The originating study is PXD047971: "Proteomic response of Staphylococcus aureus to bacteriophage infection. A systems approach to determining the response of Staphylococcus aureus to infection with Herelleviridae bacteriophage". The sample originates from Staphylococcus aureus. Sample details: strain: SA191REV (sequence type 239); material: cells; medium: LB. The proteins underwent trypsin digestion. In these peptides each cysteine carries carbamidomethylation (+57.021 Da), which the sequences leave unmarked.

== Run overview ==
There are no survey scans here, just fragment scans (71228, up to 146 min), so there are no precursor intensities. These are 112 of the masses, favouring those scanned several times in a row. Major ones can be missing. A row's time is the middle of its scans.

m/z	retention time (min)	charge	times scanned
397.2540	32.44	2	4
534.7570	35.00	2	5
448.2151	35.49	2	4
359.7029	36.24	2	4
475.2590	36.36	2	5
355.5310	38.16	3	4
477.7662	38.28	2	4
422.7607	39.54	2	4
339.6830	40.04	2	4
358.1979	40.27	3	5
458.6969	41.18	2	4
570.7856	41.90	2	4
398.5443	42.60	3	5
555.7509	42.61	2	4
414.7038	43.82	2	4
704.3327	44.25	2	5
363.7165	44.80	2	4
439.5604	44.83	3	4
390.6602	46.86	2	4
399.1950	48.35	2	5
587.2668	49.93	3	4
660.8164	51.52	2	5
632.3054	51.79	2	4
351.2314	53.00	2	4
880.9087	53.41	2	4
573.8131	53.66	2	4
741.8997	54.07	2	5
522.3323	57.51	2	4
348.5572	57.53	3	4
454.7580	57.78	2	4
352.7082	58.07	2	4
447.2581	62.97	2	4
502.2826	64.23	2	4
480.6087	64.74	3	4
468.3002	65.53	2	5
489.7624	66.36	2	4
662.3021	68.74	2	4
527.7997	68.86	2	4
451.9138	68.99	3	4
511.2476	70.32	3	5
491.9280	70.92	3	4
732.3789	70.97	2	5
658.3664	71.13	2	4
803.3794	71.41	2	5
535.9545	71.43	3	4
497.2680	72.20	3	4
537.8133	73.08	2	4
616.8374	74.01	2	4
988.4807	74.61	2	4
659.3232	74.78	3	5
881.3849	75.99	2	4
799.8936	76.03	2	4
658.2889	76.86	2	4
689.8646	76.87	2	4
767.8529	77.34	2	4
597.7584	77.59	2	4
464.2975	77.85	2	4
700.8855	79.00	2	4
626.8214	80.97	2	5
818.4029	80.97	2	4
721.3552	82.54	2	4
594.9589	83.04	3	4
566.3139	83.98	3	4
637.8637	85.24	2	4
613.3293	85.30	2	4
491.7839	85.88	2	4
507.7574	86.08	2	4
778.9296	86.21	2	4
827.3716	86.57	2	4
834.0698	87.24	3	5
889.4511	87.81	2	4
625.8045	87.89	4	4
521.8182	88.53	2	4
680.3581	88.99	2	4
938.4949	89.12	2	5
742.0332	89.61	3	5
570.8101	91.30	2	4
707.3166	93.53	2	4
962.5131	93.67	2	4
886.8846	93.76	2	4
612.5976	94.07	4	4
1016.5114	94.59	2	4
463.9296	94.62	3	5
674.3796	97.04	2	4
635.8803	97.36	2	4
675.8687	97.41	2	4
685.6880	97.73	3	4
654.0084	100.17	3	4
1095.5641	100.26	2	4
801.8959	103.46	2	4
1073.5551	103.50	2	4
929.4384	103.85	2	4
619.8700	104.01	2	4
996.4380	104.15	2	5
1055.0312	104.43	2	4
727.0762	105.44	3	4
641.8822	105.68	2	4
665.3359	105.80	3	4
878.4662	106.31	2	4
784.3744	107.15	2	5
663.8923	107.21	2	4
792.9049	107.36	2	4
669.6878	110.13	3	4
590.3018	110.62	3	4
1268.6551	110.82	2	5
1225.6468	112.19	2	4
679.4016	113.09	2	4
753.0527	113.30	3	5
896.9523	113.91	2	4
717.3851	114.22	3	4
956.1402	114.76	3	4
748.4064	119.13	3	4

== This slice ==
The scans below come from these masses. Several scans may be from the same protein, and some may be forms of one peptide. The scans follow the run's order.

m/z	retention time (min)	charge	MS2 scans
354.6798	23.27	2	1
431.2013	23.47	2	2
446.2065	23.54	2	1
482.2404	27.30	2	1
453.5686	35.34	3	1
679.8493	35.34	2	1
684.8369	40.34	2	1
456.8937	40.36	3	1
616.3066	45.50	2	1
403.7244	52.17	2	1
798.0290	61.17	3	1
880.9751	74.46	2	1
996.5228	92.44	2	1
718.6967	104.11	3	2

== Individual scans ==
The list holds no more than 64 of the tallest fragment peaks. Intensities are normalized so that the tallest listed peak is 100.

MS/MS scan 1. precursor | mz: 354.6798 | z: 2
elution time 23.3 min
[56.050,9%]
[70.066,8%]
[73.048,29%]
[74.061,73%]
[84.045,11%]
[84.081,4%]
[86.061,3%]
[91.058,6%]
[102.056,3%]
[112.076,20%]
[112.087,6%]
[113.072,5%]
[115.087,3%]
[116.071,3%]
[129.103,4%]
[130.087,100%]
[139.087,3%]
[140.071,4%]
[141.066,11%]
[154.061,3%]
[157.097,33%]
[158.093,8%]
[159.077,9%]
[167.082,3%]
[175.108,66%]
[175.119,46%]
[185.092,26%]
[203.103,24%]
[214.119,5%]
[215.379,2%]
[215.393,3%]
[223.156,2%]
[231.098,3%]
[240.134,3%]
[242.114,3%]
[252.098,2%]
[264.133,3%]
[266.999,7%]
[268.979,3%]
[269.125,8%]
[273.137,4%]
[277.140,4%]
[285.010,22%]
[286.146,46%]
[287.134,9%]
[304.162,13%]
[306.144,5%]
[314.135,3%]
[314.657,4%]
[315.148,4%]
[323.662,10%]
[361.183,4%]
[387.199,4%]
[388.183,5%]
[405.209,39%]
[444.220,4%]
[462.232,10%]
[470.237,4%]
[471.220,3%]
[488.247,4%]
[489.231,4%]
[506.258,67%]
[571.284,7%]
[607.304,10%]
Matched peaks: y5 at 506.258, y6 at 607.304, b2 at 203.103, b4 at 388.183, y5-H2O at 488.247, y5-NH3 at 489.231, b2-H2O at 185.092, a1 at 74.061, a2 at 175.108, int. TNA-H2O at 269.125, int. TNA at 287.134, K-NH3 immonium at 84.081
Peptide candidates:
1. TTNAKSS (0.80)
2. something else (0.20)
From: Maebl (CNH36_09280, A0AAU8X150), if the peptide is right

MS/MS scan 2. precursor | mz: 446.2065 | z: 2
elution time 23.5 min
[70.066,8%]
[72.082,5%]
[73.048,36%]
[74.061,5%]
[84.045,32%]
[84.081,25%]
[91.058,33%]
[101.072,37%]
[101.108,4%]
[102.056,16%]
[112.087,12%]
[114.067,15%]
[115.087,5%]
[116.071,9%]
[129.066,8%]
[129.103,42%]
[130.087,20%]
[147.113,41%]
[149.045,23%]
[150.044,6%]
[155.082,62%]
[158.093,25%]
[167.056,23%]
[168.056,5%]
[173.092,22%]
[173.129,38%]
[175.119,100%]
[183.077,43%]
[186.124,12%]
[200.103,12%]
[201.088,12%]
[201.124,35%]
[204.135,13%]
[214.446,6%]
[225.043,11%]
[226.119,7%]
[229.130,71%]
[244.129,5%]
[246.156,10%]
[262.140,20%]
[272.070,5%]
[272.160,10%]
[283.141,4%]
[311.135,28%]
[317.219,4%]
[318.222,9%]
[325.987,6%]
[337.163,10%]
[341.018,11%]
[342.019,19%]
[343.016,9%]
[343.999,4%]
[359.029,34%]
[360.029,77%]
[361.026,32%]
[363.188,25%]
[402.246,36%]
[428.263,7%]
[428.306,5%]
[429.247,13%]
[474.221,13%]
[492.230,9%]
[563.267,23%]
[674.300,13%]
Matched peaks: y1 at 147.113, y2 at 262.140, y3 at 363.188, y4 at 492.230, y5 at 563.267, b2 at 201.088, y1-H2O at 129.103, y1-NH3 at 130.087, y2-H2O at 244.129, y4-H2O at 474.221, y6-NH3 at 674.300, y6-H2O++ at 337.163, b2-H2O at 183.077, b3-H2O at 311.135, a1 at 102.056, a2 at 173.092, T immonium at 74.061, E-H2O immonium at 84.045, K-NH3 immonium at 84.081, Q immonium at 101.072, K immonium at 101.108
Peptide candidates:
1. EAQAETDK (0.99)
From: Maebl (CNH36_09280, A0AAU8X150)

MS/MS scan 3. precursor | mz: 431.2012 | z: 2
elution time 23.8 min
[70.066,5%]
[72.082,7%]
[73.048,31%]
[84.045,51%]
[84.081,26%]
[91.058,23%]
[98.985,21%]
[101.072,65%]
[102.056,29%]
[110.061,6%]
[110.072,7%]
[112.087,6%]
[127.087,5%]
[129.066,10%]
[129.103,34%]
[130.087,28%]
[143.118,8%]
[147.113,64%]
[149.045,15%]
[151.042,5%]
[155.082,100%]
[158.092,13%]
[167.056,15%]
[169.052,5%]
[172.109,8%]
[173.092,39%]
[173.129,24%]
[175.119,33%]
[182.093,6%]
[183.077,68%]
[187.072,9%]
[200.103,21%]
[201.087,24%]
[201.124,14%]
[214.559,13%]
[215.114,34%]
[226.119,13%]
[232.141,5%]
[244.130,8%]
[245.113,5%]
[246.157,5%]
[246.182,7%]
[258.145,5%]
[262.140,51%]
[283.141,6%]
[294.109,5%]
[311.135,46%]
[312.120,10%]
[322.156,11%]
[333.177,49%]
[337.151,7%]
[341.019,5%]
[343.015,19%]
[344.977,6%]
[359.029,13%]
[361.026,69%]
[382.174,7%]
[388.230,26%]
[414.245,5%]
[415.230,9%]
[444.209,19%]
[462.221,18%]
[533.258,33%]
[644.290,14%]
Matched peaks: y1 at 147.113, y2 at 262.140, y3 at 333.177, y4 at 462.221, y5 at 533.258, b2 at 201.087, y1-H2O at 129.103, y1-NH3 at 130.087, y2-H2O at 244.130, y2-NH3 at 245.113, y4-H2O at 444.209, y6-NH3 at 644.290, y6-H2O++ at 322.156, b2-H2O at 183.077, b3-H2O at 311.135, b3-NH3 at 312.120, b4-H2O at 382.174, a1 at 102.056, a2 at 173.092, E-H2O immonium at 84.045, K-NH3 immonium at 84.081, Q immonium at 101.072
Peptide candidates:
1. EAQAEADK (0.99)
From: Maebl (CNH36_09280, A0AAU8X150)

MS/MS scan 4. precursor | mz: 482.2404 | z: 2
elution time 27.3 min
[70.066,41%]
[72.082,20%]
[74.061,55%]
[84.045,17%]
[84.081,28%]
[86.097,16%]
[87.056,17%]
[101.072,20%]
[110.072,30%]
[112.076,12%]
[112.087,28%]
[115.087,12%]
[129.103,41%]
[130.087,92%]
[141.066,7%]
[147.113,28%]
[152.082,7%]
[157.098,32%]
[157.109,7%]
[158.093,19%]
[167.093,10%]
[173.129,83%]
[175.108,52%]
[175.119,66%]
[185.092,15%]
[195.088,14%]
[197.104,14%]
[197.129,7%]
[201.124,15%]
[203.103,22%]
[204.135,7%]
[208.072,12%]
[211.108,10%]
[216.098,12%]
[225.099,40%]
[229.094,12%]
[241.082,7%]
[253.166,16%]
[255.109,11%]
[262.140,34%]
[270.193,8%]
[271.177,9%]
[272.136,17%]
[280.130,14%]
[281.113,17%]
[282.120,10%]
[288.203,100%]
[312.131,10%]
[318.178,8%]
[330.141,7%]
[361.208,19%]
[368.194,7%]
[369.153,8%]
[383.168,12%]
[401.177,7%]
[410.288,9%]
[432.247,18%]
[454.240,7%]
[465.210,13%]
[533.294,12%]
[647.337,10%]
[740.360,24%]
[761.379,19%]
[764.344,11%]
Matched peaks: y1 at 147.113, y2 at 262.140, y3 at 361.208, y4 at 432.247, y5 at 533.294, y6 at 647.337, y7 at 761.379, b2 at 203.103, y1-H2O at 129.103, y1-NH3 at 130.087, b2-H2O at 185.092, a1 at 74.061, a2 at 175.108, int. TNN-H2O at 312.131, int. TNN at 330.141, int. NNTA at 401.177, V immonium at 72.082, K-NH3 immonium at 84.081, N immonium at 87.056
Peptide candidates:
1. TTNNTAVDK (0.99)
From: Maebl (CNH36_09280, A0AAU8X150)

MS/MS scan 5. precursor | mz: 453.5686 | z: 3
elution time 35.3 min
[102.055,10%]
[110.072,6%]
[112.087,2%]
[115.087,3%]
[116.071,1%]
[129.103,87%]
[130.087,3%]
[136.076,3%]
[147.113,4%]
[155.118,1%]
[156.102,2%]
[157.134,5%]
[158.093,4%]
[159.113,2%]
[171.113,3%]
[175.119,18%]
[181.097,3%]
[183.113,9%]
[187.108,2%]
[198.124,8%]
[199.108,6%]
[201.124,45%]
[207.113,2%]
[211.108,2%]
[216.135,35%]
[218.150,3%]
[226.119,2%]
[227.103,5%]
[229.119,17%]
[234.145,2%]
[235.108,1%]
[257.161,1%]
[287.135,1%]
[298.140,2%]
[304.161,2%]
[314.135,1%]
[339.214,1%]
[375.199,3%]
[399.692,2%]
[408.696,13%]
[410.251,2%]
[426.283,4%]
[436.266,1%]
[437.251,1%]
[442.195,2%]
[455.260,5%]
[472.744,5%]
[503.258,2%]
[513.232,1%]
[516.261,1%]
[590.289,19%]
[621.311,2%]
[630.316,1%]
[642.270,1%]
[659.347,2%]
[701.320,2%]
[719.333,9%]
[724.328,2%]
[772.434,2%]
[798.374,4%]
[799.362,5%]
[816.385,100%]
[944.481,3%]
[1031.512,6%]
Matched peaks: y1 at 175.119, y2 at 304.161, y3 at 375.199, y4 at 503.258, y5 at 590.289, y6 at 719.333, y7 at 816.385, y7++ at 408.696, y8 at 944.481, y8++ at 472.744, y9 at 1031.512, y9++ at 516.261, y11++ at 630.316, b2 at 229.119, y1-NH3 at 158.093, y2-NH3 at 287.135, y6-H2O at 701.320, y7-H2O at 798.374, y7-NH3 at 799.362, y7-H2O++ at 399.692, y11-H2O++ at 621.311, b2-H2O at 211.108, a2 at 201.124, int. VS-CO at 159.113, int. VS at 187.108, int. SK-H2O at 198.124, int. PE-CO at 199.108, int. SK at 216.135, int. PE at 227.103, int. PES at 314.135, int. PESQ at 442.195, int. PESQA at 513.232, int. PESQAE at 642.270, E immonium at 102.055, R-NH3 immonium at 112.087
Peptide candidates:
1. VEVSKPESQAER (0.99)
From: Maebl (CNH36_09280, A0AAU8X150)

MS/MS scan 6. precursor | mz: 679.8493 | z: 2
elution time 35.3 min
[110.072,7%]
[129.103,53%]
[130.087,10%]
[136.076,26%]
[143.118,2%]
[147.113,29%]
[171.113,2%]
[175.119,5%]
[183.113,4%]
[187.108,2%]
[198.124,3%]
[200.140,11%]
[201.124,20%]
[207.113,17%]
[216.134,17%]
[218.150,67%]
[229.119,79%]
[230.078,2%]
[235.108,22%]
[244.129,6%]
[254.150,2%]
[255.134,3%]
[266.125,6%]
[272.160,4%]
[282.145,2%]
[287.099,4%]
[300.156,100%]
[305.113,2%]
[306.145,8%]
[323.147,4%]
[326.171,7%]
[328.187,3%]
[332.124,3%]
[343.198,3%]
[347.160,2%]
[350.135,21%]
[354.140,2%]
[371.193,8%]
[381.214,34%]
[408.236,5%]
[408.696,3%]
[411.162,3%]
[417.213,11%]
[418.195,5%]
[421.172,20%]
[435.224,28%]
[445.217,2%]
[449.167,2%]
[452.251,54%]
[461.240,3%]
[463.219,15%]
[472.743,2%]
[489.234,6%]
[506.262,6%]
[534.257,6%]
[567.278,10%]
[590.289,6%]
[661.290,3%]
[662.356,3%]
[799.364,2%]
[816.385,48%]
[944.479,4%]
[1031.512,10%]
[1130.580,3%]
The same neutral mass as scan 5, in a different charge state and at about the same time. Recurring here: that scan's b2, y1, y5, y7, y7++, y8, y8++ and y9.
Matched peaks: y1 at 175.119, y5 at 590.289, y7 at 816.385, y7++ at 408.696, y8 at 944.479, y8++ at 472.743, y9 at 1031.512, y10 at 1130.580, b2 at 229.119, b3 at 328.187, y7-NH3 at 799.364, a2 at 201.124
Peptide candidates:
1. VEVSKPESQAER (0.99)
From: Maebl (CNH36_09280, A0AAU8X150)

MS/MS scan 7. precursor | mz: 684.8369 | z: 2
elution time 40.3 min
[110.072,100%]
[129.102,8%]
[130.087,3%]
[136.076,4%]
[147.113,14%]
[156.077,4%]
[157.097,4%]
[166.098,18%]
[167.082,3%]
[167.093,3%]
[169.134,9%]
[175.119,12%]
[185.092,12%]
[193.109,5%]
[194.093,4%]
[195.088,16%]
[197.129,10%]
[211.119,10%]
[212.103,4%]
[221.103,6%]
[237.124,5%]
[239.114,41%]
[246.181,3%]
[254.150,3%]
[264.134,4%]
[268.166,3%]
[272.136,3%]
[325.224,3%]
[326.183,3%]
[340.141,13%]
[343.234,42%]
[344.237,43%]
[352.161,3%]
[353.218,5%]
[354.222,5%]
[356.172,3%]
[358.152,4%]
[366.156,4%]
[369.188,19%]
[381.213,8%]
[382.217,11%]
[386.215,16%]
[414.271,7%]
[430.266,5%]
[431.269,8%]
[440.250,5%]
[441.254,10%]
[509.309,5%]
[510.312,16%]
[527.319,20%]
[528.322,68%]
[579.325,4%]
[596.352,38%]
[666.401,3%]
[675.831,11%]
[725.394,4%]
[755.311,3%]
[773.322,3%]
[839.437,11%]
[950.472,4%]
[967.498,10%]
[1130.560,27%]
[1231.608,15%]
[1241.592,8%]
Matched peaks: y1 at 175.119, y3 at 386.215, y5 at 596.352, y6 at 725.394, y7 at 839.437, y8 at 967.498, y9 at 1130.560, y10 at 1231.608, b2 at 239.114, b6 at 773.322, y2-NH3 at 272.136, y3-NH3 at 369.188, y5-NH3 at 579.325, y8-NH3 at 950.472, b2-H2O at 221.103, b6-H2O at 755.311, a2 at 211.119, p-H2O++ at 675.831, int. PN at 212.103, H immonium at 110.072, Y immonium at 136.076
Peptide candidates:
1. HTYQNEPLPNR (0.99)
From: Maebl (CNH36_09280, A0AAU8X150)

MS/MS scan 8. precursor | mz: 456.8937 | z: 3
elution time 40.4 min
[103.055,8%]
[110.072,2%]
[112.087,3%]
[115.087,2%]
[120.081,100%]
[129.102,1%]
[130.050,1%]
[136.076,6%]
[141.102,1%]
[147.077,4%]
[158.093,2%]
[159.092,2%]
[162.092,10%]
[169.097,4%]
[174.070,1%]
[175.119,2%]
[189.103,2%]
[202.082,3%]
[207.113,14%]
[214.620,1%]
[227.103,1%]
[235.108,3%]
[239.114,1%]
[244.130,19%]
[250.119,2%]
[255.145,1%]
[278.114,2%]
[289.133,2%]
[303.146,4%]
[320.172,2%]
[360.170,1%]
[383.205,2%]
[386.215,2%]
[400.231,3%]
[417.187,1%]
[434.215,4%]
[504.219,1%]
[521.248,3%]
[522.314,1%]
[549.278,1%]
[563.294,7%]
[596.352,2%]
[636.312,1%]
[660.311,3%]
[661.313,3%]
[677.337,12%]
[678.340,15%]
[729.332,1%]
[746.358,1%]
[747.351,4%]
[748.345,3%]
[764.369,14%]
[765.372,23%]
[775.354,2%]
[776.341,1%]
The same neutral mass as scan 7, in a different charge state and at about the same time. Recurring here: that scan's b2, y1, y3 and y5.
Matched peaks: y1 at 175.119, y3 at 386.215, y5 at 596.352, b2 at 239.114, y1-NH3 at 158.093, H immonium at 110.072, R-NH3 immonium at 112.087, Y immonium at 136.076
Peptide candidates:
1. HTYQNEPLPNR (0.60)
2. something else (0.40)
From: Maebl (CNH36_09280, A0AAU8X150), if the peptide is right

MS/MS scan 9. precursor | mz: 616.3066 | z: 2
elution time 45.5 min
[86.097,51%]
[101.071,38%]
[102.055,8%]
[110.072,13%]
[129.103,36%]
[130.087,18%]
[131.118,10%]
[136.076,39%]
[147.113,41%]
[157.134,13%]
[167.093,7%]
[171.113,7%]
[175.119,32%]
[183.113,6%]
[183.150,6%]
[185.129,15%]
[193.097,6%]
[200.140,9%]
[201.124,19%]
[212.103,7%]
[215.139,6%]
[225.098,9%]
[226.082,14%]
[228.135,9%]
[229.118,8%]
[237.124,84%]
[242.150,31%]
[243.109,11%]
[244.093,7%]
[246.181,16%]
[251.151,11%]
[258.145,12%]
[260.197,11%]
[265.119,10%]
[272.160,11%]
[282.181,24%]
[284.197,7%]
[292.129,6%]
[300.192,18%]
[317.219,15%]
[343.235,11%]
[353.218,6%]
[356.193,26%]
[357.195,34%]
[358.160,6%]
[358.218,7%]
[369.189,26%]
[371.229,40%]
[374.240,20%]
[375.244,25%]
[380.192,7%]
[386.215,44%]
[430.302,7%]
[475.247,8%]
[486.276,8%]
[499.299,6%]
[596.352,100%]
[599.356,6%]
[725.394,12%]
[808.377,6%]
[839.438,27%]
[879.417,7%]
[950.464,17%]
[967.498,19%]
Against scan 7, this peptide measures about 137.06 Da lighter. Shared peaks include scan 7's y1, y3, y5, y6, y7 and y8.
Matched peaks: y1 at 175.119, y3 at 386.215, y4 at 499.299, y5 at 596.352, y6 at 725.394, y7 at 839.438, y8 at 967.498, b2 at 265.119, y3-NH3 at 369.189, y8-NH3 at 950.464, y8-H2O++ at 475.247, a2 at 237.124, int. PN at 212.103, int. NE-H2O at 226.082, int. QN at 243.109, int. NE at 244.093, int. YQ at 292.129, L/I immonium at 86.097, Q immonium at 101.071, E immonium at 102.055, Y immonium at 136.076
Peptide candidates:
1. TYQNEPLPNR (0.99)
From: Maebl (CNH36_09280, A0AAU8X150)

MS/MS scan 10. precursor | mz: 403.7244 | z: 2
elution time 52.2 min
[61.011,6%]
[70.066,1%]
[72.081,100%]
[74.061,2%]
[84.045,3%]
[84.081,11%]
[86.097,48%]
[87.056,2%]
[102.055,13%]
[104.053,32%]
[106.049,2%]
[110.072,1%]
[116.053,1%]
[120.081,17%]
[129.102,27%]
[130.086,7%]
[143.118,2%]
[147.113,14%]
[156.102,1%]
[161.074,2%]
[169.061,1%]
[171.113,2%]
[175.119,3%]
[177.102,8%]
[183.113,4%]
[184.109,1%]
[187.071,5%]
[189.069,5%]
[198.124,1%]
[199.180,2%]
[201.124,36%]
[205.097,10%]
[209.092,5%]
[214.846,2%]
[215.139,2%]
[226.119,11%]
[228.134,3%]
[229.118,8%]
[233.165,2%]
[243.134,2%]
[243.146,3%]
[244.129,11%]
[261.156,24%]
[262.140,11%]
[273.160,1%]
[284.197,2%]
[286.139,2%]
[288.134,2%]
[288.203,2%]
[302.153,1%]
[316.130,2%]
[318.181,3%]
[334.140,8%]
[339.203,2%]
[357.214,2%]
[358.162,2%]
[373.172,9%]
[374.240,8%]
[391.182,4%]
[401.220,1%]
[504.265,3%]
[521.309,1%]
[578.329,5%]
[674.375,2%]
Matched peaks: y1 at 147.113, y2 at 261.156, y3 at 374.240, y4 at 521.309, y5 at 578.329, b2 at 229.118, b3 at 286.139, y1-H2O at 129.102, y1-NH3 at 130.086, y2-H2O at 243.146, y2-NH3 at 244.129, y3-NH3 at 357.214, a2 at 201.124, int. EG-H2O at 169.061, int. GF-CO at 177.102, int. EG at 187.071, int. GF at 205.097, int. LN at 228.134, int. EGF-H2O at 316.130, int. GFL at 318.181, int. EGF at 334.140, V immonium at 72.081, E-H2O immonium at 84.045, K-NH3 immonium at 84.081, L/I immonium at 86.097, N immonium at 87.056, E immonium at 102.055, F immonium at 120.081
Peptide candidates:
1. VEGFLNK (0.95)
From: Maebl (CNH36_09280, A0AAU8X150)

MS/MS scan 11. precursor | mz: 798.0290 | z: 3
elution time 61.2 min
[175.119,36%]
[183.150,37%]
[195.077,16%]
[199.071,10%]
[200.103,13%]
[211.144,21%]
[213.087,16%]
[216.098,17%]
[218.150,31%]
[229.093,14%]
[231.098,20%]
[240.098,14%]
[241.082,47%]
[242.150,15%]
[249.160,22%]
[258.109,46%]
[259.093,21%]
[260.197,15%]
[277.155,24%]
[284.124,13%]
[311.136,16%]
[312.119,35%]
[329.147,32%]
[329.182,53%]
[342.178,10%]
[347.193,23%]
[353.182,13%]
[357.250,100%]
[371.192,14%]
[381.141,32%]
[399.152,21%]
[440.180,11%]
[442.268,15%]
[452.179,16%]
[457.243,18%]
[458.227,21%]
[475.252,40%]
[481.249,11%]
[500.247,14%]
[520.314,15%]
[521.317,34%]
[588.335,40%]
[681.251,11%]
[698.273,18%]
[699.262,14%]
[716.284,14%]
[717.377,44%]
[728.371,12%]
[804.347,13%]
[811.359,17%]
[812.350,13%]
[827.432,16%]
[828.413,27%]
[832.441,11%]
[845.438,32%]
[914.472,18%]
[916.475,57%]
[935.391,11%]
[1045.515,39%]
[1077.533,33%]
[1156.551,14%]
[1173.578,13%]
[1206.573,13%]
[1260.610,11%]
Matched peaks: y2 at 218.150, y3 at 347.193, y4 at 475.252, y5 at 588.335, y6 at 717.377, y7 at 845.438, y8 at 916.475, y9 at 1045.515, y10 at 1173.578, y11 at 1260.610, b2 at 259.093, b7 at 716.284, y3-H2O at 329.182, y4-H2O at 457.243, y4-NH3 at 458.227, y7-H2O at 827.432, y7-NH3 at 828.413, y10-NH3 at 1156.551, b2-H2O at 241.082, b3-H2O at 312.119, b4-H2O at 399.152, b7-H2O at 698.273, b7-NH3 at 699.262, b8-H2O at 811.359, b8-NH3 at 812.350, a2 at 231.098, int. AQ at 200.103, int. SQ at 216.098, int. NN at 229.093, int. QE-H2O at 240.098, int. IQ at 242.150, int. QE at 258.109, int. QEA-H2O at 311.136, int. QEA at 329.147, int. NNL at 342.178, int. QEI-H2O at 353.182, int. QEI at 371.192
Peptide candidates:
1. EEASANNLSDTSQEAQEIQEAK (0.99)
From: Maebl (CNH36_09280, A0AAU8X150)

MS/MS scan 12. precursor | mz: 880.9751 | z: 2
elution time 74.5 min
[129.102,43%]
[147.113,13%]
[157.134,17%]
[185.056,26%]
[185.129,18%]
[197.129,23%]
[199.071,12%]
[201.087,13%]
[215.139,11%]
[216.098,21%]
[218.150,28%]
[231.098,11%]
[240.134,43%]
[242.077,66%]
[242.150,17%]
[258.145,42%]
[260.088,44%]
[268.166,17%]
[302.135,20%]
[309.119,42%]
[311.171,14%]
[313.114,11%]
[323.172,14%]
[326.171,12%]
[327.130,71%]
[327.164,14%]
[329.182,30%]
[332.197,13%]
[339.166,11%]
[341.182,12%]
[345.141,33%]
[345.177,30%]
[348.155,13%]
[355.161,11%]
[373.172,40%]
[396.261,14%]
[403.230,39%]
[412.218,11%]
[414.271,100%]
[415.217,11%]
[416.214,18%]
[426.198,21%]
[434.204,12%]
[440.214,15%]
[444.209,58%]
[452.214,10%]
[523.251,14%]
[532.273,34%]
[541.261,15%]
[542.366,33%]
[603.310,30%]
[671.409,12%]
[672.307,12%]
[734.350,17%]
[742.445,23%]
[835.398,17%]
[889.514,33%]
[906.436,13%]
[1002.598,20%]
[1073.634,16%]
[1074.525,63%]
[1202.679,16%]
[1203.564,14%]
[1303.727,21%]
Matched peaks: y1 at 147.113, y2 at 218.150, y4 at 414.271, y5 at 542.366, y6 at 671.409, y7 at 742.445, y8 at 889.514, y9 at 1002.598, y10 at 1073.634, y11 at 1202.679, y12 at 1303.727, b3 at 345.141, y1-H2O at 129.102, y4-H2O at 396.261, b2-H2O at 199.071, b3-H2O at 327.130, b4-H2O at 440.214, b5-H2O at 541.261, int. PVA at 268.166, int. TEA at 302.135, int. SQL-H2O at 311.171, int. SQL at 329.182, int. ALF at 332.197, int. FAE at 348.155, int. LTEA at 415.217
Peptide candidates:
1. ESQLTEALFAEKPVAK (0.99)
From: Maebl (CNH36_09280, A0AAU8X150)
Probable co-eluting peptide: DSGLAIEPAATMAEGAQK, 2+, precursor 880.43. Ions: b3 at 260.088, b4 at 373.172, y4 at 403.230, b5 at 444.209, y5 at 532.273, y6 at 603.310, y7 at 734.350, y8 at 835.398, y9 at 906.436, y11 at 1074.525, y12 at 1203.564

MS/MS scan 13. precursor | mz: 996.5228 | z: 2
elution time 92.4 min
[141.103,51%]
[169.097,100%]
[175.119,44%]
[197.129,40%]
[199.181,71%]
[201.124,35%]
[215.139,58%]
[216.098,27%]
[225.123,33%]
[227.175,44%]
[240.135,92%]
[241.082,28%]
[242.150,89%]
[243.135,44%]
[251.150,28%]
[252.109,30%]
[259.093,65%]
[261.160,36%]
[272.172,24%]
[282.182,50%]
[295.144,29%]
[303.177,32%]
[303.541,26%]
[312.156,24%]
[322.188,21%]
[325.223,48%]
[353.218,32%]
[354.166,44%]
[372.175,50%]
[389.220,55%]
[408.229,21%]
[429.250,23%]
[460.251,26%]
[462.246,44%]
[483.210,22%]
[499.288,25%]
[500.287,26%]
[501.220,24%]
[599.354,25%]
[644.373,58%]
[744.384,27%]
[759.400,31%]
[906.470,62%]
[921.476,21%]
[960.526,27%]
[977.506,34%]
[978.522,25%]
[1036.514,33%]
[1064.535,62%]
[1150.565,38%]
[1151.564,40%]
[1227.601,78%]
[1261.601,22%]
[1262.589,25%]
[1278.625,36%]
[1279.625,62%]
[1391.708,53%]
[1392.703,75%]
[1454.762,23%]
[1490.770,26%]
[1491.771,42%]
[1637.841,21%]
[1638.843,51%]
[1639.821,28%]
Matched peaks: none
Peptide candidates: unassigned
Part of the spectrum fits: APAIFVIQNNNYAISTPR, 2+, precursor 995.04. Ions: b2 at 169.097, y1 at 175.119, b3 at 240.135, y2 at 272.172, b4 at 353.218, y4 at 460.251, b5 at 500.287, b6 at 599.354, y6 at 644.373, y8 at 921.476

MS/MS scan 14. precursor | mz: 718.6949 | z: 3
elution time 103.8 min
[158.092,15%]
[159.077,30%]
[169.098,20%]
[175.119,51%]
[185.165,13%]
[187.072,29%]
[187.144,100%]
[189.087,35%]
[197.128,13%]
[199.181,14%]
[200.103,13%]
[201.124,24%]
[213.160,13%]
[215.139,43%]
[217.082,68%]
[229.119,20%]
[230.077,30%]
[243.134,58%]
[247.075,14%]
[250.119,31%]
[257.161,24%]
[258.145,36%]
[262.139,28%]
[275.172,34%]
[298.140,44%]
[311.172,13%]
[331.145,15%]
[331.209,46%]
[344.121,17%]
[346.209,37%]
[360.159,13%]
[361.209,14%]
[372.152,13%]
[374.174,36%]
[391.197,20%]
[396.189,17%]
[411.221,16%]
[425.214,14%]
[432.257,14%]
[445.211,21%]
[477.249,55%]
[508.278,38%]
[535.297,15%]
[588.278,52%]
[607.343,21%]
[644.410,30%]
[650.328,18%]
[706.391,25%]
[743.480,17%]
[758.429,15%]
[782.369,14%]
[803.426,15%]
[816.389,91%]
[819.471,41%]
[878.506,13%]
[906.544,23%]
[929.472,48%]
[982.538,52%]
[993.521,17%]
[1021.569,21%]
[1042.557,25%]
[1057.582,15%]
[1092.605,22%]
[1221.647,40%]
Matched peaks: none
Peptide candidates: unknown
Part of the spectrum fits: TIEADYVLVTVGR, 2+, precursor 718.39. Ions: y1 at 175.119, b2 at 215.139, y3 at 331.209, y4 at 432.257, y6 at 644.410, y7 at 743.480, y8 at 906.544, y9 at 1021.569, y10 at 1092.605, y11 at 1221.647

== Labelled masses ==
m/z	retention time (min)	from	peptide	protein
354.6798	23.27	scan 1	TTNAKSS (uncertain)	Maebl (A0AAU8X150), if the peptide is right
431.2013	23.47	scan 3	EAQAEADK	Maebl (A0AAU8X150)
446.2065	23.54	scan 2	EAQAETDK	Maebl (A0AAU8X150)
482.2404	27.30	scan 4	TTNNTAVDK	Maebl (A0AAU8X150)
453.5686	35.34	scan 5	VEVSKPESQAER	Maebl (A0AAU8X150)
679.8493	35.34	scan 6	VEVSKPESQAER	Maebl (A0AAU8X150)
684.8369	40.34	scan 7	HTYQNEPLPNR	Maebl (A0AAU8X150)
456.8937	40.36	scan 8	HTYQNEPLPNR (uncertain)	Maebl (A0AAU8X150), if the peptide is right
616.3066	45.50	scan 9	TYQNEPLPNR	Maebl (A0AAU8X150)
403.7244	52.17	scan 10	VEGFLNK	Maebl (A0AAU8X150)
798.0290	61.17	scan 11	EEASANNLSDTSQEAQEIQEAK	Maebl (A0AAU8X150)
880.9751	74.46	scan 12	ESQLTEALFAEKPVAK	Maebl (A0AAU8X150)
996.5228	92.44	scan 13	no label	-
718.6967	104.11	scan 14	no label	-

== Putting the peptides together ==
- Scans 2, 3, 4, 5, 6, 7, 9, 10, 11 and 12: 9 peptides of Maebl (CNH36_09280, A0AAU8X150). These scans cover residues 15-25, 86-92, 109-130, 132-139, 185-192, 310-321, 339-354 and 404-412 of its 505 residues. Scans 1 and 8 may belong here too.